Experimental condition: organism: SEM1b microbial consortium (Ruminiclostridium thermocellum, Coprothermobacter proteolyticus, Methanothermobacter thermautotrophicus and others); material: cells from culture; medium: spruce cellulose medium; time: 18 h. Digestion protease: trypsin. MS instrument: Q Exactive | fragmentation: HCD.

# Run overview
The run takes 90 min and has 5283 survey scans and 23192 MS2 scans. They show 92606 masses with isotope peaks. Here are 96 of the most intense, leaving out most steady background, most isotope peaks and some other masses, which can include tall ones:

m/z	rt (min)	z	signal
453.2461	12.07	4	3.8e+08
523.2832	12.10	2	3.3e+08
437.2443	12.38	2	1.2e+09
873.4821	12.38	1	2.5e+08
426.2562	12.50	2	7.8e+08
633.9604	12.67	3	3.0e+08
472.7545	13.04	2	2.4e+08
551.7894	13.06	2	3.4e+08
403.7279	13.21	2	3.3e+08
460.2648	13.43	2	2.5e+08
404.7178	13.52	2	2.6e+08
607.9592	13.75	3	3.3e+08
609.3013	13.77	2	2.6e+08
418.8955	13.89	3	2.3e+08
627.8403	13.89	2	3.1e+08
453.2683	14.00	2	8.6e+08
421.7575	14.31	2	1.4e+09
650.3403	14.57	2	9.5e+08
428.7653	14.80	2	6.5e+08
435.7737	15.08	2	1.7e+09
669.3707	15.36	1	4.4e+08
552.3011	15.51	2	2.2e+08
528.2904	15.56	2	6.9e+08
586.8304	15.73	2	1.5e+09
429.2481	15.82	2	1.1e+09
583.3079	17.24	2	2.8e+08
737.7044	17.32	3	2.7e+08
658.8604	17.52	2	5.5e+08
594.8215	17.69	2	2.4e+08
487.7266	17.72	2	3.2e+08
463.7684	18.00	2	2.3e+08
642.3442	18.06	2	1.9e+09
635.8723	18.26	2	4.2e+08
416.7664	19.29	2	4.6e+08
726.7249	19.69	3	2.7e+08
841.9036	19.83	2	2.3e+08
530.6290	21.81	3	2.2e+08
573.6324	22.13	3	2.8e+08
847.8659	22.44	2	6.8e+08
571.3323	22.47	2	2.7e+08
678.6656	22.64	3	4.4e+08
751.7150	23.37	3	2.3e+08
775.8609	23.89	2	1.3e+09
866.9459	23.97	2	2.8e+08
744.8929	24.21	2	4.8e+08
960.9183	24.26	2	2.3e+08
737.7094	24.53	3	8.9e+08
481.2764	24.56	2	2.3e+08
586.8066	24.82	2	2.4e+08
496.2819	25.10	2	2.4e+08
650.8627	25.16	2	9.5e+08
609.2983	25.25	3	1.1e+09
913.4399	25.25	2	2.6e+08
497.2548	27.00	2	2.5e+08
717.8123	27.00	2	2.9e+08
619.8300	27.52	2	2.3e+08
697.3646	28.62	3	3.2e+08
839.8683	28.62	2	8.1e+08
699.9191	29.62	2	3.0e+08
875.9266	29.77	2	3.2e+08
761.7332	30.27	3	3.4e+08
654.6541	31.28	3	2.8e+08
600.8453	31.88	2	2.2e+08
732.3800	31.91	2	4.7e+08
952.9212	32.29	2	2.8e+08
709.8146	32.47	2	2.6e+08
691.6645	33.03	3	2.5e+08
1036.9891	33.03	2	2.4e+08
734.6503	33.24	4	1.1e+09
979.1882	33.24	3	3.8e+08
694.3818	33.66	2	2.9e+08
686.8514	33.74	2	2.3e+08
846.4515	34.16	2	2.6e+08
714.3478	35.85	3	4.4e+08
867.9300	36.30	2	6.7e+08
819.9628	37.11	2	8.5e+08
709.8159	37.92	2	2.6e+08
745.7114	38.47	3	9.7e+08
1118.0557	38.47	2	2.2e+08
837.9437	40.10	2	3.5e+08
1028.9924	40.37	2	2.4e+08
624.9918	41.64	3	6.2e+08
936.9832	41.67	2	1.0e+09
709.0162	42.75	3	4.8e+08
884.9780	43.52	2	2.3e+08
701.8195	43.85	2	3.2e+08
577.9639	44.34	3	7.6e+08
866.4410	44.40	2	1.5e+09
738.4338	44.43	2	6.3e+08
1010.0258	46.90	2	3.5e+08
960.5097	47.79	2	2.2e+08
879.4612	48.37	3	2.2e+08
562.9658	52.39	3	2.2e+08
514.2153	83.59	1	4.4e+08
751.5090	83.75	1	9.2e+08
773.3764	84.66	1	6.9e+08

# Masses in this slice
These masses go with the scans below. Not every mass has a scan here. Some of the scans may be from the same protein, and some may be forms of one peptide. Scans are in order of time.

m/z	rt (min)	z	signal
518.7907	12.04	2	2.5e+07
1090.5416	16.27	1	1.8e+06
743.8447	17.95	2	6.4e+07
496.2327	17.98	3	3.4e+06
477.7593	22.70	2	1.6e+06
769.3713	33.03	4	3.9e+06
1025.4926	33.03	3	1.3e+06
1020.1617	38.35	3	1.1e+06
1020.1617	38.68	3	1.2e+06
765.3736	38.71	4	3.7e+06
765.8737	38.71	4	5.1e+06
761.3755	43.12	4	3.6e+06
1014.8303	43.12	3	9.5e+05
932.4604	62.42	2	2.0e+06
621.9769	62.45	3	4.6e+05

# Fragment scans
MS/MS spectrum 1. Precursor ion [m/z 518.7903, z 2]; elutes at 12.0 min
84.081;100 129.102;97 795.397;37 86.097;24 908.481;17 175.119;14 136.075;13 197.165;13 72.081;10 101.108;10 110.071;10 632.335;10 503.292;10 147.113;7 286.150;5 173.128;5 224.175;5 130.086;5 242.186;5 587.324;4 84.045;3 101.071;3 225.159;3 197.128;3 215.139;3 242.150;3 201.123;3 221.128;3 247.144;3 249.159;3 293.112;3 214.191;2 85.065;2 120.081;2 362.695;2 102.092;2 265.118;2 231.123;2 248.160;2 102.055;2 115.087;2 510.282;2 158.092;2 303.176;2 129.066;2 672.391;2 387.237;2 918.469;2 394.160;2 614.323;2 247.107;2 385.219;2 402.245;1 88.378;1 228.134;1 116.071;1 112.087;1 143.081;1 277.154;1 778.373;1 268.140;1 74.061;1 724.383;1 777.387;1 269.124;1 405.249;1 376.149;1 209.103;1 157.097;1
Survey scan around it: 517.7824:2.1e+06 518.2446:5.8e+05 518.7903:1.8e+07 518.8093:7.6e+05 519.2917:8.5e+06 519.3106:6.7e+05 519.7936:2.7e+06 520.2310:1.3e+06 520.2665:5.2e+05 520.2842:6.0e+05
What each peak is:
175.119: y(1)+ +R
303.176: y(2)+ +Q
402.245: y(3)+ +V
503.292: y(4)+ +T
632.335: y(5)+ +E
795.397: y(6)+ +Y
908.481: y(7)+ +L
242.186: b(2)+ +KL
405.249: b(3)+ +Y
158.092: y(1)-NH3+
286.150: y(2)-NH3+
385.219: y(3)-NH3+
614.323: y(5)-H2O+
777.387: y(6)-H2O+
778.373: y(6)-NH3+
224.175: b(2)-H2O+
225.159: b(2)-NH3+
387.237: b(3)-H2O+
101.108: a(1)+
214.191: a(2)+
510.282: p-NH3++
376.149: int YET-H2O
394.160: int YET
72.081: imm(V)
74.061: imm(T)
84.045: imm(E-H2O)
84.081: imm(K-NH3)
86.097: imm(L/I)
101.071: imm(Q)
102.055: imm(E)
112.087: imm(R-NH3)
136.075: imm(Y)
Matches:
- KLYETVQR, 90%
From: Fe-S oxidoreductase (COPRO5265_1239, B5Y9U8, Coprothermobacter proteolyticus)

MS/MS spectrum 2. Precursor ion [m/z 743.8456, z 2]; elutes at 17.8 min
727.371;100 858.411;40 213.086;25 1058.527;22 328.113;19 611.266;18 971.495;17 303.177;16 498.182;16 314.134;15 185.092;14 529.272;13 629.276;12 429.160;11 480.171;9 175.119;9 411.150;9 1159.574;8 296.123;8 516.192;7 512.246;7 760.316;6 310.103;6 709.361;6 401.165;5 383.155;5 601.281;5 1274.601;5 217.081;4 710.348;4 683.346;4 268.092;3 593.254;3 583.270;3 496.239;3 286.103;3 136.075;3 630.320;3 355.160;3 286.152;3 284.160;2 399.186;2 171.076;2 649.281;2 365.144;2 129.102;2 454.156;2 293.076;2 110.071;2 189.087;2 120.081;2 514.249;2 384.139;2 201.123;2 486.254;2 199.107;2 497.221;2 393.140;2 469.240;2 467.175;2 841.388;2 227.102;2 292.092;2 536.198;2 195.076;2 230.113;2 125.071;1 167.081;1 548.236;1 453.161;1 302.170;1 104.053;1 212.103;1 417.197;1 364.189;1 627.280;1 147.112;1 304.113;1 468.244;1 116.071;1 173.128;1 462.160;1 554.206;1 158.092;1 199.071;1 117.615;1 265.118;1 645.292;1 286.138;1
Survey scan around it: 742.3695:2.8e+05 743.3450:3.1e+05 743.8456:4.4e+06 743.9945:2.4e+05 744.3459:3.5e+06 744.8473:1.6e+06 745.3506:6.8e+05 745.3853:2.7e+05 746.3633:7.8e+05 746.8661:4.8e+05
What each peak is:
175.119: y(1)+ +R
303.177: y(2)+ +Q
529.272: y(4)+ +PE
630.320: y(5)+ +T
727.371: y(6)+ +P
364.189: y(6)++
858.411: y(7)+ +M
971.495: y(8)+ +L
486.254: y(8)++
1058.527: y(9)+ +S
1159.574: y(10)+ +T
1274.601: y(11)+ +D
213.086: b(2)+ +DP
328.113: b(3)+ +D
429.160: b(4)+ +T
516.192: b(5)+ +S
629.276: b(6)+ +L
760.316: b(7)+ +M
158.092: y(1)-NH3+
286.152: y(2)-NH3+
512.246: y(4)-NH3+
709.361: y(6)-H2O+
710.348: y(6)-NH3+
841.388: y(7)-NH3+
195.076: b(2)-H2O+
310.103: b(3)-H2O+
411.150: b(4)-H2O+
498.182: b(5)-H2O+
611.266: b(6)-H2O+
185.092: a(2)+
401.165: a(4)+
601.281: a(6)+
171.076: int TS-H2O
173.128: int SL-CO
189.087: int TS
199.071: int DT-H2O
199.107: int PT
201.123: int SL
217.081: int DT
227.102: int PE
284.160: int TSL-H2O
286.103: int DTS-H2O
296.123: int PDT-H2O
302.170: int TSL
304.113: int DTS
314.134: int PDT
355.160: int PEQ
417.197: int DTSL
514.249: int PDTSL
645.292: int PDTSLM
104.053: imm(M)
Matches:
- DPDTSLMPTPEQR, 99%
From: Fe-S oxidoreductase (COPRO5265_1239, B5Y9U8, Coprothermobacter proteolyticus)

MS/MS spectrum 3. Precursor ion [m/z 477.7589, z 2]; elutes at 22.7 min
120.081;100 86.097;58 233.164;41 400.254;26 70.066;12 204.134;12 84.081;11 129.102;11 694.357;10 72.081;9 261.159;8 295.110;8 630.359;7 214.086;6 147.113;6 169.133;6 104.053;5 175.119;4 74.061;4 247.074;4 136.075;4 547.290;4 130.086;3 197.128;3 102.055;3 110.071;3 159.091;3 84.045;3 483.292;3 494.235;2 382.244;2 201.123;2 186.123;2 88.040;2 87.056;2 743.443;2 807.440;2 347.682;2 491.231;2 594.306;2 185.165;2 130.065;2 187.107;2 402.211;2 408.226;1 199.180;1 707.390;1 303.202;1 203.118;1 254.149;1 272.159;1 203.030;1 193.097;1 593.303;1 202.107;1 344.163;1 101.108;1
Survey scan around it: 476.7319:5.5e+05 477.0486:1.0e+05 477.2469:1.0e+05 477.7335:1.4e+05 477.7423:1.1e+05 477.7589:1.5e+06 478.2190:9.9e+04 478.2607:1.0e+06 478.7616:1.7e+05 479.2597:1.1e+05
What each peak is:
147.113: y(1)+ +K
204.134: y(2)+ +G
303.202: y(3)+ +V
400.254: y(4)+ +P
547.290: y(5)+ +M(+15.99)
694.357: y(6)+ +F
347.682: y(6)++
807.440: y(7)+ +L
261.159: b(2)+ +FL
408.226: b(3)+ +F
129.102: y(1)-H2O+
130.086: y(1)-NH3+
186.123: y(2)-H2O+
187.107: y(2)-NH3+
382.244: y(4)-H2O+
483.292: y(5)-CH4SO+
630.359: y(6)-CH4SO+
743.443: y(7)-CH4SO+
233.164: a(2)+
169.133: int PV-CO
197.128: int PV
254.149: int PVG
295.110: int FM(+15.99)
344.163: int M(+15.99)PV
491.231: int FM(+15.99)PV
70.066: imm(P)
72.081: imm(V)
84.081: imm(K-NH3)
86.097: imm(L/I)
101.108: imm(K)
104.053: imm(M)
120.081: imm(F)
Matches:
- FLFM(+15.99)PVGK, 99%
From: Fe-S oxidoreductase (COPRO5265_1239, B5Y9U8, Coprothermobacter proteolyticus)

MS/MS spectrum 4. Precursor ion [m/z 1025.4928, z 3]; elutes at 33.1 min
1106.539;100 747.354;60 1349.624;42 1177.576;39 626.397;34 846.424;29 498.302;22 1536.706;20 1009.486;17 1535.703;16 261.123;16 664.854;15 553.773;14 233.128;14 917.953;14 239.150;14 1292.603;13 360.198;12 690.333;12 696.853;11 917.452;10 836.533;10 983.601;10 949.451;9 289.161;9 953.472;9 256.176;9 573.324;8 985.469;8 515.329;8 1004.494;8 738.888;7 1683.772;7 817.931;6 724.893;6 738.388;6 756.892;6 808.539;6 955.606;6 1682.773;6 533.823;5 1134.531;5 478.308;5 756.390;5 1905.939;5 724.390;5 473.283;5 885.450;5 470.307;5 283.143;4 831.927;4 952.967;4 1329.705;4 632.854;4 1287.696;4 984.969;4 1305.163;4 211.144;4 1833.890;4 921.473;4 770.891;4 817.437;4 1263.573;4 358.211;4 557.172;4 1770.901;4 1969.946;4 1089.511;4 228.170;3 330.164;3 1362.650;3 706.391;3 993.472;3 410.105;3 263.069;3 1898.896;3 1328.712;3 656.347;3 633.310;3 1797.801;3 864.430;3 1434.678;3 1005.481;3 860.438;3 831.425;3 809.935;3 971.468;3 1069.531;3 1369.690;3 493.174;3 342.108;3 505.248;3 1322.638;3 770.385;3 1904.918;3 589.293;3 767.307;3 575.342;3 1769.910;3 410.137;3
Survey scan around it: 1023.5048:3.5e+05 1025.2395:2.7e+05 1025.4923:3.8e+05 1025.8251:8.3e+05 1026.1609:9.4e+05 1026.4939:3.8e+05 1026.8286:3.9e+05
What each peak is:
289.161: y(3)+ +GGR
360.198: y(4)+ +A
473.283: y(5)+ +I
633.310: y(6)+ +C(+57.02)
690.333: y(7)+ +G
747.354: y(8)+ +G
846.424: y(9)+ +V
1009.486: y(10)+ +Y
505.248: y(10)++
1106.539: y(11)+ +P
553.773: y(11)++
1177.576: y(12)+ +A
589.293: y(12)++
1292.603: y(13)+ +D
1349.624: y(14)+ +G
1535.703: y(15)+ +W
1682.773: y(16)+ +F
1797.801: y(17)+ +D
256.176: b(2)+ +VR
498.302: b(4)+ +LE
626.397: b(5)+ +K
836.533: b(7)+ +PL
983.601: b(8)+ +F
696.853: b(11)++ +M(+15.99)M(+15.99)D
770.385: b(12)++ +F
949.451: b(15)++ +WGD
984.969: b(16)++ +A
1089.511: y(11)-NH3+
239.150: b(2)-NH3+
1833.890: b(15)-CH4SO+
470.307: a(4)+
808.539: a(7)+
955.606: a(8)+
211.144: int PL
233.128: int PY-CO
261.123: int PY
263.069: int M(+15.99)D
358.211: int PLF
410.105: int M(+15.99)M(+15.99)D
410.137: int M(+15.99)DF
557.172: int FM(+15.99)M(+15.99)D
767.307: int PLFM(+15.99)M(+15.99)D
770.891: b(12)++ M+1
985.469: b(16)++ M+1
1536.706: y(15)+ M+1
1683.772: y(16)+ M+1
Matches:
- VRLEKPLFM(+15.99)M(+15.99)DFWGDAPYVGGC(+57.02)IAGGR, 99%
From: Fe-S oxidoreductase (COPRO5265_1239, B5Y9U8, Coprothermobacter proteolyticus)

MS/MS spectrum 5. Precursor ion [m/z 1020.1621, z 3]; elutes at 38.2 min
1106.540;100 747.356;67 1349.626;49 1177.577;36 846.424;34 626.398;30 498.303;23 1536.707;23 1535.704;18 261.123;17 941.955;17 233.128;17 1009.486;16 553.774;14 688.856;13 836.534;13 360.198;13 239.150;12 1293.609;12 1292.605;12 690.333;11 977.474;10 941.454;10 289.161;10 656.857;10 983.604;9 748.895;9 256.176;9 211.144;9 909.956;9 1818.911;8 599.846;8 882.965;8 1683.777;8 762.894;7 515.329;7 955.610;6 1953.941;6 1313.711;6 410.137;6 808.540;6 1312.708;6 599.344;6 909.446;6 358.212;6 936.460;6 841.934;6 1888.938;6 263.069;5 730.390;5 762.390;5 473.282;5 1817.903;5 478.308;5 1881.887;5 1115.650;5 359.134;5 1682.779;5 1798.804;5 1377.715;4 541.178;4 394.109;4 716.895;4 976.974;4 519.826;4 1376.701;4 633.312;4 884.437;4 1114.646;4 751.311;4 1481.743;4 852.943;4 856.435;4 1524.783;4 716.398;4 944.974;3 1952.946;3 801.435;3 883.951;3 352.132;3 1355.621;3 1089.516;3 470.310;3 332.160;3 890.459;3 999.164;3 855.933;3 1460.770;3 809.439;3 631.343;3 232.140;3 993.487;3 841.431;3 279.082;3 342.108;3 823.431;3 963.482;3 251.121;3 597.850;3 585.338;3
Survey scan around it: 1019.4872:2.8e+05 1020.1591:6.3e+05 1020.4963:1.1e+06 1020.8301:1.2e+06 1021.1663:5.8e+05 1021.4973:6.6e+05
Against scan 4, the neutral mass is about 15.99 Da lighter. The peaks in common include scan 4's y(10)+, y(11)+, y(11)++, y(12)+, y(13)+, y(14)+, y(15)+ and y(16)+. Shifted by that mass, divided by the ion's charge: that scan's b(11)++ to 688.856, b(12)++ to 762.390, b(15)++ to 941.454, b(16)++ to 976.974.
What each peak is:
232.140: y(2)+ +GR
289.161: y(3)+ +G
360.198: y(4)+ +A
473.282: y(5)+ +I
633.312: y(6)+ +C(+57.02)
690.333: y(7)+ +G
747.356: y(8)+ +G
846.424: y(9)+ +V
1009.486: y(10)+ +Y
1106.540: y(11)+ +P
553.774: y(11)++
1177.577: y(12)+ +A
1292.605: y(13)+ +D
1349.626: y(14)+ +G
1535.704: y(15)+ +W
1682.779: y(16)+ +F
256.176: b(2)+ +VR
498.303: b(4)+ +LE
626.398: b(5)+ +K
836.534: b(7)+ +PL
983.604: b(8)+ +F
1114.646: b(9)+ +M
631.343: b(10)++ +M(+15.99)
1376.701: b(11)+ +D
688.856: b(11)++
762.390: b(12)++ +F
1881.887: b(15)+ +WGD
941.454: b(15)++
1952.946: b(16)+ +A
976.974: b(16)++
1293.609: b(22)++
1089.516: y(11)-NH3+
239.150: b(2)-NH3+
1312.708: b(11)-CH4SO+
1817.903: b(15)-CH4SO+
1888.938: b(16)-CH4SO+
470.310: a(4)+
808.540: a(7)+
955.610: a(8)+
211.144: int PL
233.128: int PY-CO
261.123: int PY
263.069: int M(+15.99)D
279.082: int MM(+15.99)
332.160: int APY
358.212: int PLF
359.134: int WGD
394.109: int MM(+15.99)D
410.137: int M(+15.99)DF
541.178: int FMM(+15.99)D
751.311: int PLFMM(+15.99)D
762.894: b(12)++ M+1
941.955: b(15)++ M+1
1115.650: b(9)+ M+1
1313.711: b(11)-CH4SO+ M+1
1377.715: b(11)+ M+1
1536.707: y(15)+ M+1
1683.777: y(16)+ M+1
1818.911: b(15)-CH4SO+ M+1
1953.941: b(16)+ M+1
Matches:
- VRLEKPLFMM(+15.99)DFWGDAPYVGGC(+57.02)IAGGR, 90%
- VRLEKPLFM(+15.99)MDFWGDAPYVGGC(+57.02)IAGGR, 5%
These differ only in where the modification sits.
From: Fe-S oxidoreductase (COPRO5265_1239, B5Y9U8, Coprothermobacter proteolyticus)

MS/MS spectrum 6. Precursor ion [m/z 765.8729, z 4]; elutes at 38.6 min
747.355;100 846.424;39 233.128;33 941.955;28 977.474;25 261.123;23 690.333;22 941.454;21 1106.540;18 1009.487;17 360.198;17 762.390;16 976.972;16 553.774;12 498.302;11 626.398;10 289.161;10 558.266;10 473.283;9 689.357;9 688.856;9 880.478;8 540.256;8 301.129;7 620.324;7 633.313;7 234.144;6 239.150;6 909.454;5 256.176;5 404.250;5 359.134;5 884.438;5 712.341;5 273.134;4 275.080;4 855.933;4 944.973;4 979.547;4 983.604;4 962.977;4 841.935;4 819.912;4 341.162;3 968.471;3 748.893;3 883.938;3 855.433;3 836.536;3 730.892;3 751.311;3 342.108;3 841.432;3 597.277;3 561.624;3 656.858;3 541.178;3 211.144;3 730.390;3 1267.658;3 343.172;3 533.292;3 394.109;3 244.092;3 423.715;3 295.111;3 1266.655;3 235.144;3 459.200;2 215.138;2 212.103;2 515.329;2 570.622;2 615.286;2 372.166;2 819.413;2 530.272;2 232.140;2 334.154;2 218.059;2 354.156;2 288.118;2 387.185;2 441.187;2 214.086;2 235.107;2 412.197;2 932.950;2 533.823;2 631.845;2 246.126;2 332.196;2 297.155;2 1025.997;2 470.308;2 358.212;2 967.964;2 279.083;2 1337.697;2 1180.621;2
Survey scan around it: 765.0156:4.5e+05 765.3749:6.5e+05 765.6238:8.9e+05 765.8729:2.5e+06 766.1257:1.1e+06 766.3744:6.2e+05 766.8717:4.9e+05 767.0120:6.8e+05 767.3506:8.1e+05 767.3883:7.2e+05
What each peak is:
232.140: y(2)+ +GR
289.161: y(3)+ +G
360.198: y(4)+ +A
473.283: y(5)+ +I
633.313: y(6)+ +C(+57.02)
690.333: y(7)+ +G
747.355: y(8)+ +G
846.424: y(9)+ +V
423.715: y(9)++
1009.487: y(10)+ +Y
1106.540: y(11)+ +P
553.774: y(11)++
256.176: b(2)+ +VR
498.302: b(4)+ +LE
626.398: b(5)+ +K
836.536: b(7)+ +PL
983.604: b(8)+ +F
688.856: b(11)++ +M(+15.99)MD
762.390: b(12)++ +F
855.433: b(13)++ +W
570.622: b(13)+++
883.938: b(14)++ +G
941.454: b(15)++ +D
976.972: b(16)++ +A
343.172: y(4)-NH3+
239.150: b(2)-NH3+
967.964: b(16)-H2O++
470.308: a(4)+
211.144: int PL
218.059: int GC(+57.02)
233.128: int PY-CO
244.092: int GDA
261.123: int PY
275.080: int GGC(+57.02)
279.083: int M(+15.99)M
295.111: int FM(+15.99)
334.154: int FW
358.212: int PLF
359.134: int WGD
394.109: int M(+15.99)MD
541.178: int FM(+15.99)MD
751.311: int PLFM(+15.99)MD
689.357: b(11)++ M+1
855.933: b(13)++ M+1
884.438: b(14)++ M+1
941.955: b(15)++ M+1
968.471: b(16)-H2O++ M+1
977.474: b(16)++ M+1
Matches:
- VRLEKPLFM(+15.99)MDFWGDAPYVGGC(+57.02)IAGGR with an M+2 precursor, 55%
- VRLEKPLFMM(+15.99)DFWGDAPYVGGC(+57.02)IAGGR with an M+2 precursor, 45%
These differ only in where the modification sits.
From: Fe-S oxidoreductase (COPRO5265_1239, B5Y9U8, Coprothermobacter proteolyticus)

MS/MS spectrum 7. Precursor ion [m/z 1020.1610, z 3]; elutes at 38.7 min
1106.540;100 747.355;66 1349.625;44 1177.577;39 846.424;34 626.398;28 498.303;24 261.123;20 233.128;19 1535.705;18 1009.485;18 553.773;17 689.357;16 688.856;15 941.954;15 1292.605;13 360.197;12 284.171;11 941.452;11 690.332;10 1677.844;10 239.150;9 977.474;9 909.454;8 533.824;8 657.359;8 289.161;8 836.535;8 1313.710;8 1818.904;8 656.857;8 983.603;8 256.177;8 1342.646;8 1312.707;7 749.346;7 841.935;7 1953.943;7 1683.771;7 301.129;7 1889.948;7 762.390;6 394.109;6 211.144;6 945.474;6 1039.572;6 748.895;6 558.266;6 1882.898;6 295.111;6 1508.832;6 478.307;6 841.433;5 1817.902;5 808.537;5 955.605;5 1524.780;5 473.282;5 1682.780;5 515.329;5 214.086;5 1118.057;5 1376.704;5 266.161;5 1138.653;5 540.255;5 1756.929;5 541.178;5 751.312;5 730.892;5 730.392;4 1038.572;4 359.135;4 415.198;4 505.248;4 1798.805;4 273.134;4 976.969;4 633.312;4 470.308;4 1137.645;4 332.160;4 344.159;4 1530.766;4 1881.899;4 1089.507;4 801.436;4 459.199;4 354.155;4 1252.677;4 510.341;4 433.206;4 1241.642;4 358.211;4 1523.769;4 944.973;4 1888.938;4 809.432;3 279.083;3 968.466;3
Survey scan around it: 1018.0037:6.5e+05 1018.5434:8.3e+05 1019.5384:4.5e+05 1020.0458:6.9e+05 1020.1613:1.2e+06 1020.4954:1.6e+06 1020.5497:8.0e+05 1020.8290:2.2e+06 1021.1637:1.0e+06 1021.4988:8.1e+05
The same precursor as scan 5. Shared peaks include that scan's y(10)+, y(11)+, y(11)++, y(12)+, y(13)+, y(14)+, y(15)+ and y(16)+.
What each peak is:
289.161: y(3)+ +GGR
360.197: y(4)+ +A
473.282: y(5)+ +I
633.312: y(6)+ +C(+57.02)
690.332: y(7)+ +G
747.355: y(8)+ +G
846.424: y(9)+ +V
1009.485: y(10)+ +Y
505.248: y(10)++
1106.540: y(11)+ +P
553.773: y(11)++
1177.577: y(12)+ +A
1292.605: y(13)+ +D
1349.625: y(14)+ +G
1535.705: y(15)+ +W
1682.780: y(16)+ +F
256.177: b(2)+ +VR
498.303: b(4)+ +LE
626.398: b(5)+ +K
836.535: b(7)+ +PL
983.603: b(8)+ +F
1376.704: b(11)+ +MM(+15.99)D
688.856: b(11)++
1523.769: b(12)+ +F
762.390: b(12)++
1881.899: b(15)+ +WGD
941.452: b(15)++
976.969: b(16)++ +A
415.198: y(9)-NH3++
1089.507: y(11)-NH3+
239.150: b(2)-NH3+
1312.707: b(11)-CH4SO+
1817.902: b(15)-CH4SO+
1888.938: b(16)-CH4SO+
968.466: b(16)-NH3++
470.308: a(4)+
808.537: a(7)+
955.605: a(8)+
211.144: int PL
233.128: int PY-CO
261.123: int PY
279.083: int MM(+15.99)
332.160: int APY
358.211: int PLF
359.135: int WGD
394.109: int MM(+15.99)D
541.178: int FMM(+15.99)D
751.312: int PLFMM(+15.99)D
689.357: b(11)++ M+1
941.954: b(15)++ M+1
977.474: b(16)++ M+1
1313.710: b(11)-CH4SO+ M+1
1524.780: b(12)+ M+1
1683.771: y(16)+ M+1
1818.904: b(15)-CH4SO+ M+1
1882.898: b(15)+ M+1
1889.948: b(16)-CH4SO+ M+1
Matches:
- VRLEKPLFMM(+15.99)DFWGDAPYVGGC(+57.02)IAGGR, 50%
- VRLEKPLFM(+15.99)MDFWGDAPYVGGC(+57.02)IAGGR, 45%
These differ only in where the modification sits.
From: Fe-S oxidoreductase (COPRO5265_1239, B5Y9U8, Coprothermobacter proteolyticus)

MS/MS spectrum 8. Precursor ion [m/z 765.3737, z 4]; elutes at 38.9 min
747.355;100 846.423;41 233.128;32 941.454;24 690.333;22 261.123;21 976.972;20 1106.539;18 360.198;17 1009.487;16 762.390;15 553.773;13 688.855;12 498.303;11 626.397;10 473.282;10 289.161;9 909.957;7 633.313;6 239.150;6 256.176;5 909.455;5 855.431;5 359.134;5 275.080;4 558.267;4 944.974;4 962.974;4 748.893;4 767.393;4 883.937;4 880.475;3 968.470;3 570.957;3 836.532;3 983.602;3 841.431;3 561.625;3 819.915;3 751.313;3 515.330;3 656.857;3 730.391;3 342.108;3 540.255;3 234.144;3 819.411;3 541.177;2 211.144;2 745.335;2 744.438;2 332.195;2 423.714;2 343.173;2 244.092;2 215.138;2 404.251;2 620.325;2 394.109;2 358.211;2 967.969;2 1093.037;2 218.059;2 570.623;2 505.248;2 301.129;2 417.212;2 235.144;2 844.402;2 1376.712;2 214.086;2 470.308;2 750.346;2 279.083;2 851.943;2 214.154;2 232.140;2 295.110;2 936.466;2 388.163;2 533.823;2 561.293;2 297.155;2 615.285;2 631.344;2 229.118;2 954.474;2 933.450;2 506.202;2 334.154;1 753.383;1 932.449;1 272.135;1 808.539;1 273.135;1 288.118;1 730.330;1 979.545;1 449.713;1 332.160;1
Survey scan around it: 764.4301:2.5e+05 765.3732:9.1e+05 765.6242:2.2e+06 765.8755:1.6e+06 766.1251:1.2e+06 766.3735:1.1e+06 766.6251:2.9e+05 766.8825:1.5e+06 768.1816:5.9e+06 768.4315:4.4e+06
Same neutral mass as scan 5, in a different charge state. A modification may sit on another residue here, which would move the fragments between the two sites. Recurring here: scan 5's y(5)+, y(6)+, y(7)+, y(8)+, y(9)+, y(10)+, y(11)+ and y(11)++.
What each peak is:
232.140: y(2)+ +GR
289.161: y(3)+ +G
360.198: y(4)+ +A
473.282: y(5)+ +I
633.313: y(6)+ +C(+57.02)
690.333: y(7)+ +G
747.355: y(8)+ +G
846.423: y(9)+ +V
423.714: y(9)++
1009.487: y(10)+ +Y
505.248: y(10)++
1106.539: y(11)+ +P
553.773: y(11)++
256.176: b(2)+ +VR
498.303: b(4)+ +LE
626.397: b(5)+ +K
836.532: b(7)+ +PL
983.602: b(8)+ +F
631.344: b(10)++ +M(+15.99)M
1376.712: b(11)+ +D
688.855: b(11)++
762.390: b(12)++ +F
855.431: b(13)++ +W
570.623: b(13)+++
883.937: b(14)++ +G
941.454: b(15)++ +D
976.972: b(16)++ +A
272.135: y(3)-NH3+
343.173: y(4)-NH3+
730.330: y(8)-NH3+
239.150: b(2)-NH3+
753.383: b(12)-H2O++
932.449: b(15)-H2O++
967.969: b(16)-H2O++
470.308: a(4)+
808.539: a(7)+
211.144: int PL
218.059: int GC(+57.02)
233.128: int PY-CO
244.092: int GDA
261.123: int PY
275.080: int GGC(+57.02)
279.083: int M(+15.99)M
295.110: int FM(+15.99)
332.160: int APY
334.154: int FW
358.211: int PLF
359.134: int WGD
388.163: int GGC(+57.02)I
394.109: int M(+15.99)MD
417.212: int PYVG
506.202: int DFWG
541.177: int FM(+15.99)MD
751.313: int PLFM(+15.99)MD
570.957: b(13)+++ M+1
968.470: b(16)-H2O++ M+1
Matches:
- VRLEKPLFM(+15.99)MDFWGDAPYVGGC(+57.02)IAGGR, 55%
- VRLEKPLFMM(+15.99)DFWGDAPYVGGC(+57.02)IAGGR, 40%
These differ only in where the modification sits.
From: Fe-S oxidoreductase (COPRO5265_1239, B5Y9U8, Coprothermobacter proteolyticus)

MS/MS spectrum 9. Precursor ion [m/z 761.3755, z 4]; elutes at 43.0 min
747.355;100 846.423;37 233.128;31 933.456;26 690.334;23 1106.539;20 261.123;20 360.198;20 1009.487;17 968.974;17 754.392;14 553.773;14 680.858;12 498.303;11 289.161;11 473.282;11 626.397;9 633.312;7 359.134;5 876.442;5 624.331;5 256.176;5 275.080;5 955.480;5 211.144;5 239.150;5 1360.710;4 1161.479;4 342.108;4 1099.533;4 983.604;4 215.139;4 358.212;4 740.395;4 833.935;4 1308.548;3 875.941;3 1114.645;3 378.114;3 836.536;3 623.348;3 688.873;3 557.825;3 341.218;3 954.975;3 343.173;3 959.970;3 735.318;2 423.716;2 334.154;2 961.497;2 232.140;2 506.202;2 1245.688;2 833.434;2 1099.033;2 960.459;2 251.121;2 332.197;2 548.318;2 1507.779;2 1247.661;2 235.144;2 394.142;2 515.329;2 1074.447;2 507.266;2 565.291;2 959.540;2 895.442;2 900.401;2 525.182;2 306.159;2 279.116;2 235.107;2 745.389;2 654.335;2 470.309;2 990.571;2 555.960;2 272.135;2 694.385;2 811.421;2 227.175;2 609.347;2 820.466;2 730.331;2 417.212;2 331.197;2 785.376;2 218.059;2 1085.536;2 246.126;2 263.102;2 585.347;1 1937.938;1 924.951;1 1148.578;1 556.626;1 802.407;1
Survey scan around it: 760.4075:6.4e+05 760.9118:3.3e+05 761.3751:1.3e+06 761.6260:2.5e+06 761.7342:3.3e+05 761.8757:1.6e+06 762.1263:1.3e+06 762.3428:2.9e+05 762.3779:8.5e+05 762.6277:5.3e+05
Compared with scan 5, the neutral mass is about 15.99 Da lighter. The peaks in common include that scan's y(5)+, y(6)+, y(7)+, y(8)+, y(9)+, y(10)+, y(11)+ and y(11)++. Moved by the same mass, divided by the ion's charge: that scan's b(10)++ to 623.348, b(11)+ to 1360.710, b(11)++ to 680.858, b(12)++ to 754.392, b(15)++ to 933.456.
What each peak is:
232.140: y(2)+ +GR
289.161: y(3)+ +G
360.198: y(4)+ +A
473.282: y(5)+ +I
633.312: y(6)+ +C(+57.02)
690.334: y(7)+ +G
747.355: y(8)+ +G
846.423: y(9)+ +V
423.716: y(9)++
1009.487: y(10)+ +Y
1106.539: y(11)+ +P
553.773: y(11)++
256.176: b(2)+ +VR
498.303: b(4)+ +LE
626.397: b(5)+ +K
836.536: b(7)+ +PL
983.604: b(8)+ +F
1114.645: b(9)+ +M
557.825: b(9)++
1245.688: b(10)+ +M
623.348: b(10)++
1360.710: b(11)+ +D
680.858: b(11)++
1507.779: b(12)+ +F
754.392: b(12)++
565.291: b(13)+++ +W
875.941: b(14)++ +G
933.456: b(15)++ +D
968.974: b(16)++ +A
1099.033: b(18)++ +PY
272.135: y(3)-NH3+
343.173: y(4)-NH3+
730.331: y(8)-NH3+
239.150: b(2)-NH3+
745.389: b(12)-H2O++
924.951: b(15)-NH3++
959.970: b(16)-H2O++
960.459: b(16)-NH3++
470.309: a(4)+
211.144: int PL
218.059: int GC(+57.02)
233.128: int PY-CO
235.107: int DF-CO
251.121: int FM-CO
261.123: int PY
263.102: int DF
275.080: int GGC(+57.02)
279.116: int FM
306.159: int FW-CO
334.154: int FW
358.212: int PLF
359.134: int WGD
378.114: int MMD
394.142: int MDF
417.212: int PYVG
506.202: int DFWG
525.182: int FMMD
735.318: int PLFMMD
876.442: b(14)++ M+1
1099.533: b(18)++ M+1
Matches:
- VRLEKPLFMMDFWGDAPYVGGC(+57.02)IAGGR, 99%
From: Fe-S oxidoreductase (COPRO5265_1239, B5Y9U8, Coprothermobacter proteolyticus)

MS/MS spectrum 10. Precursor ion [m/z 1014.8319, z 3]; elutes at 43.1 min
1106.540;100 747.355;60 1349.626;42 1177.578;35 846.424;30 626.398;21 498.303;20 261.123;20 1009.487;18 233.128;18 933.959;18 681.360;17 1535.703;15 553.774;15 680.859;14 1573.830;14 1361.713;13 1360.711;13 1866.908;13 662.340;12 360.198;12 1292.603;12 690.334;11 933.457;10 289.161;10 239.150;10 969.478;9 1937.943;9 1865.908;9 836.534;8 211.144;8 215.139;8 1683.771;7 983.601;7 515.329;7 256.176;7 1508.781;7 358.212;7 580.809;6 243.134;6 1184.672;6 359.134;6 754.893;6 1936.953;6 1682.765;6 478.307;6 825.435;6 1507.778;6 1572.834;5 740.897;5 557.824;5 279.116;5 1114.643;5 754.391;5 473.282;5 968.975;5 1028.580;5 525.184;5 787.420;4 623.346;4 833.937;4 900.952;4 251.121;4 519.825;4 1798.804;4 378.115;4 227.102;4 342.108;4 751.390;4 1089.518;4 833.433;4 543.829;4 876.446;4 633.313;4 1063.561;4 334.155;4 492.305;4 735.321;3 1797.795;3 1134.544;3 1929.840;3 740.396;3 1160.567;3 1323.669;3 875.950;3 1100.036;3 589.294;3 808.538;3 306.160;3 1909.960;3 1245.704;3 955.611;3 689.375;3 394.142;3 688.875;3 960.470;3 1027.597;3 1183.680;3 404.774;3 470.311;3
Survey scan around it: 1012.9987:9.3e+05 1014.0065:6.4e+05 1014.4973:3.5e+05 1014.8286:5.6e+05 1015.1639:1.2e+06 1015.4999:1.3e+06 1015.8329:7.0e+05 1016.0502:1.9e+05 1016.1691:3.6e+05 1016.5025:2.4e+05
Same neutral mass as scan 9, at another charge and at about the same time. The peaks in common include scan 9's y(5)+, y(6)+, y(7)+, y(8)+, y(9)+, y(10)+, y(11)+ and y(11)++.
What each peak is:
289.161: y(3)+ +GGR
360.198: y(4)+ +A
473.282: y(5)+ +I
633.313: y(6)+ +C(+57.02)
690.334: y(7)+ +G
747.355: y(8)+ +G
846.424: y(9)+ +V
1009.487: y(10)+ +Y
1106.540: y(11)+ +P
553.774: y(11)++
1177.578: y(12)+ +A
589.294: y(12)++
1292.603: y(13)+ +D
1349.626: y(14)+ +G
1535.703: y(15)+ +W
1682.765: y(16)+ +F
1797.795: y(17)+ +D
256.176: b(2)+ +VR
498.303: b(4)+ +LE
626.398: b(5)+ +K
836.534: b(7)+ +PL
983.601: b(8)+ +F
492.305: b(8)++
1114.643: b(9)+ +M
557.824: b(9)++
623.346: b(10)++ +M
1360.711: b(11)+ +D
680.859: b(11)++
1507.778: b(12)+ +F
754.391: b(12)++
875.950: b(14)++ +WG
1865.908: b(15)+ +D
933.457: b(15)++
1936.953: b(16)+ +A
968.975: b(16)++
1089.518: y(11)-NH3+
239.150: b(2)-NH3+
960.470: b(16)-NH3++
470.311: a(4)+
808.538: a(7)+
955.611: a(8)+
211.144: int PL
215.139: int LE-CO
233.128: int PY-CO
243.134: int LE
251.121: int FM-CO
261.123: int PY
279.116: int FM
306.160: int FW-CO
334.155: int FW
358.212: int PLF
359.134: int WGD
378.115: int MMD
394.142: int MDF
525.184: int FMMD
735.321: int PLFMMD
681.360: b(11)++ M+1
754.893: b(12)++ M+1
876.446: b(14)++ M+1
933.959: b(15)++ M+1
969.478: b(16)++ M+1
1361.713: b(11)+ M+1
1508.781: b(12)+ M+1
1683.771: y(16)+ M+1
1798.804: y(17)+ M+1
1866.908: b(15)+ M+1
1937.943: b(16)+ M+1
Matches:
- VRLEKPLFMMDFWGDAPYVGGC(+57.02)IAGGR, 99%
From: Fe-S oxidoreductase (COPRO5265_1239, B5Y9U8, Coprothermobacter proteolyticus)

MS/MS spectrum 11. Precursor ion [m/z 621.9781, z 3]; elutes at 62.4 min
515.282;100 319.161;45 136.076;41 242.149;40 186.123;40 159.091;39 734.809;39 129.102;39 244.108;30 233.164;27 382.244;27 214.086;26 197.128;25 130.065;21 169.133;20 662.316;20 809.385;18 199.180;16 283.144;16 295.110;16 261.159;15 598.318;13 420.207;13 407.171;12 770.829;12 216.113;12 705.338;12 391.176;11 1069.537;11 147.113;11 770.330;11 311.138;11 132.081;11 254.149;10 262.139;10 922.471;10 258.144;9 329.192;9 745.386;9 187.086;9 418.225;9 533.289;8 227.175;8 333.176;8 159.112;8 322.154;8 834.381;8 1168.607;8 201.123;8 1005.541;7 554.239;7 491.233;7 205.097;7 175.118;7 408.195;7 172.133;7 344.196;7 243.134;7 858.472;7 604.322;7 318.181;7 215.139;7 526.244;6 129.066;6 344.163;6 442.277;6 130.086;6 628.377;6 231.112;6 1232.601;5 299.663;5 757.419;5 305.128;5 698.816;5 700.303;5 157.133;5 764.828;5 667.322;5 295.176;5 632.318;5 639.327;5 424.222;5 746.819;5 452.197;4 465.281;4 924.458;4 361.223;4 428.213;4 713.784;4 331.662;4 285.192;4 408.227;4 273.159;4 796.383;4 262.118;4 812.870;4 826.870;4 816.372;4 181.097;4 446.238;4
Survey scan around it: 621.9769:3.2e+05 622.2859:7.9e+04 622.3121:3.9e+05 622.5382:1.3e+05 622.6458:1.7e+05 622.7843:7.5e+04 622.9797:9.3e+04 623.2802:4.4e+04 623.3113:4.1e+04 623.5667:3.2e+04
What each peak is:
262.139: y(2)+ +KD
319.161: y(3)+ +G
418.225: y(4)+ +V
515.282: y(5)+ +P
258.144: y(5)++
662.316: y(6)+ +M(+15.99)
331.662: y(6)++
809.385: y(7)+ +F
922.471: y(8)+ +L
1069.537: y(9)+ +F
1232.601: y(10)+ +Y
129.066: b(2)+ +GA
242.149: b(3)+ +L
446.238: b(5)+ +FG
632.318: b(6)+ +W
598.318: y(6)-CH4SO+
299.663: y(6)-CH4SO++
745.386: y(7)-CH4SO+
858.472: y(8)-CH4SO+
1005.541: y(9)-CH4SO+
1168.607: y(10)-CH4SO+
604.322: a(6)+
254.149: int PVG
285.192: int VGK
318.181: int LFG
344.163: int M(+15.99)PV
382.244: int PVGK
391.176: int FGW
407.171: int GWY
408.195: int LFM(+15.99)
408.227: int FLF
424.222: int YFL
491.233: int FM(+15.99)PV
554.239: int FGWY
136.076: imm(Y)
159.091: imm(W)
Matches:
- GALFGWYFLFM(+15.99)PVGKD, 99%
From: Fe-S oxidoreductase (COPRO5265_1239, B5Y9U8, Coprothermobacter proteolyticus)

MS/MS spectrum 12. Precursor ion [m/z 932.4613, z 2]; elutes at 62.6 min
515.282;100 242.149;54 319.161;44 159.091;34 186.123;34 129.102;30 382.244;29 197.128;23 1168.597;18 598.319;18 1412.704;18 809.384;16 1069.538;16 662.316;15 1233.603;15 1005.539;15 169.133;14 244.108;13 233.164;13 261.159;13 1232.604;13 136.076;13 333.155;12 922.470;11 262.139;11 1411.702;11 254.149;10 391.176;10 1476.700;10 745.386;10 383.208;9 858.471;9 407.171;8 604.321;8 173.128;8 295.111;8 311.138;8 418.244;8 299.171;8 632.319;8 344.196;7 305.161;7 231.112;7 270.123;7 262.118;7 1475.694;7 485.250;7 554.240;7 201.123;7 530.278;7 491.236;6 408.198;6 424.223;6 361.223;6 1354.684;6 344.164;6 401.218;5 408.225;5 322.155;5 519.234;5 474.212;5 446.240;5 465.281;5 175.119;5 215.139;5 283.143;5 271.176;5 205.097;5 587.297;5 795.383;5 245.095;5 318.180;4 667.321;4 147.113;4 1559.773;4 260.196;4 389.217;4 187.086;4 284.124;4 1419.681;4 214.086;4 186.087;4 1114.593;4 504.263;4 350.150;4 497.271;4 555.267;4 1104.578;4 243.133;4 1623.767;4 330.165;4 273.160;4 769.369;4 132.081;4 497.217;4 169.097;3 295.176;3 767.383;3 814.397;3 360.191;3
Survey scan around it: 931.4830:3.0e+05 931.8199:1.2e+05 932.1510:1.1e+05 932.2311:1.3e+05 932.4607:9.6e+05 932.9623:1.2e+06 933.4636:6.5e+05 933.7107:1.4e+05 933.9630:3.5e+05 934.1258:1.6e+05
The same neutral mass as scan 11, in a different charge state and at about the same time. Shared peaks include that scan's y(2)+, y(3)+, y(5)+, y(6)+, y(7)+, y(8)+, y(9)+ and y(10)+.
What each peak is:
262.139: y(2)+ +KD
319.161: y(3)+ +G
515.282: y(5)+ +PV
662.316: y(6)+ +M(+15.99)
809.384: y(7)+ +F
922.470: y(8)+ +L
1069.538: y(9)+ +F
1232.604: y(10)+ +Y
1475.694: y(12)+ +GW
242.149: b(3)+ +GAL
389.217: b(4)+ +F
446.240: b(5)+ +G
632.319: b(6)+ +W
795.383: b(7)+ +Y
497.271: y(5)-H2O+
598.319: y(6)-CH4SO+
745.386: y(7)-CH4SO+
858.471: y(8)-CH4SO+
1005.539: y(9)-CH4SO+
1168.597: y(10)-CH4SO+
1354.684: y(11)-CH4SO+
1411.702: y(12)-CH4SO+
361.223: a(4)+
418.244: a(5)+
604.321: a(6)+
767.383: a(7)+
254.149: int PVG
318.180: int LFG
344.164: int M(+15.99)PV
382.244: int PVGK
391.176: int FGW
407.171: int GWY
408.198: int LFM(+15.99)
408.225: int FLF
424.223: int YFL
497.217: int WYF
504.263: int LFGW
554.240: int FGWY
555.267: int FLFM(+15.99)
136.076: imm(Y)
159.091: imm(W)
1233.603: y(10)+ M+1
1412.704: y(12)-CH4SO+ M+1
1476.700: y(12)+ M+1
Matches:
- GALFGWYFLFM(+15.99)PVGKD, 99%
From: Fe-S oxidoreductase (COPRO5265_1239, B5Y9U8, Coprothermobacter proteolyticus)

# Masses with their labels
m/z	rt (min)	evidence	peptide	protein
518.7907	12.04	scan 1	KLYETVQR	Fe-S oxidoreductase (B5Y9U8)
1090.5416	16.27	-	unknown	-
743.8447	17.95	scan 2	DPDTSLMPTPEQR	Fe-S oxidoreductase (B5Y9U8)
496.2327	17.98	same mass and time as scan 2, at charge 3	DPDTSLMPTPEQR	Fe-S oxidoreductase (B5Y9U8)
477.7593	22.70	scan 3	FLFM(+15.99)PVGK	Fe-S oxidoreductase (B5Y9U8)
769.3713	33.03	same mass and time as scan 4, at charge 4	VRLEKPLFM(+15.99)M(+15.99)DFWGDAPYVGGC(+57.02)IAGGR	Fe-S oxidoreductase (B5Y9U8)
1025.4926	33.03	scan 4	VRLEKPLFM(+15.99)M(+15.99)DFWGDAPYVGGC(+57.02)IAGGR	Fe-S oxidoreductase (B5Y9U8)
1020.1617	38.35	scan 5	VRLEKPLFMM(+15.99)DFWGDAPYVGGC(+57.02)IAGGR (site uncertain)	Fe-S oxidoreductase (B5Y9U8)
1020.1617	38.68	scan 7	VRLEKPLFMM(+15.99)DFWGDAPYVGGC(+57.02)IAGGR (site uncertain)	Fe-S oxidoreductase (B5Y9U8)
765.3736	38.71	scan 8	VRLEKPLFM(+15.99)MDFWGDAPYVGGC(+57.02)IAGGR (site uncertain)	Fe-S oxidoreductase (B5Y9U8)
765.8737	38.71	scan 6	VRLEKPLFM(+15.99)MDFWGDAPYVGGC(+57.02)IAGGR with an M+2 precursor (site uncertain)	Fe-S oxidoreductase (B5Y9U8)
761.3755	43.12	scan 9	VRLEKPLFMMDFWGDAPYVGGC(+57.02)IAGGR	Fe-S oxidoreductase (B5Y9U8)
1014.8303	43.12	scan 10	VRLEKPLFMMDFWGDAPYVGGC(+57.02)IAGGR	Fe-S oxidoreductase (B5Y9U8)
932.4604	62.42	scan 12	GALFGWYFLFM(+15.99)PVGKD	Fe-S oxidoreductase (B5Y9U8)
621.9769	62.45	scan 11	GALFGWYFLFM(+15.99)PVGKD	Fe-S oxidoreductase (B5Y9U8)

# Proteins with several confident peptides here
- Scans 1, 2, 3, 4, 5, 6, 7, 8, 9, 10, 11 and 12: 5 peptides of Fe-S oxidoreductase (COPRO5265_1239, B5Y9U8, Coprothermobacter proteolyticus). These scans cover residues 270-297 and 299-333 of its 477 residues.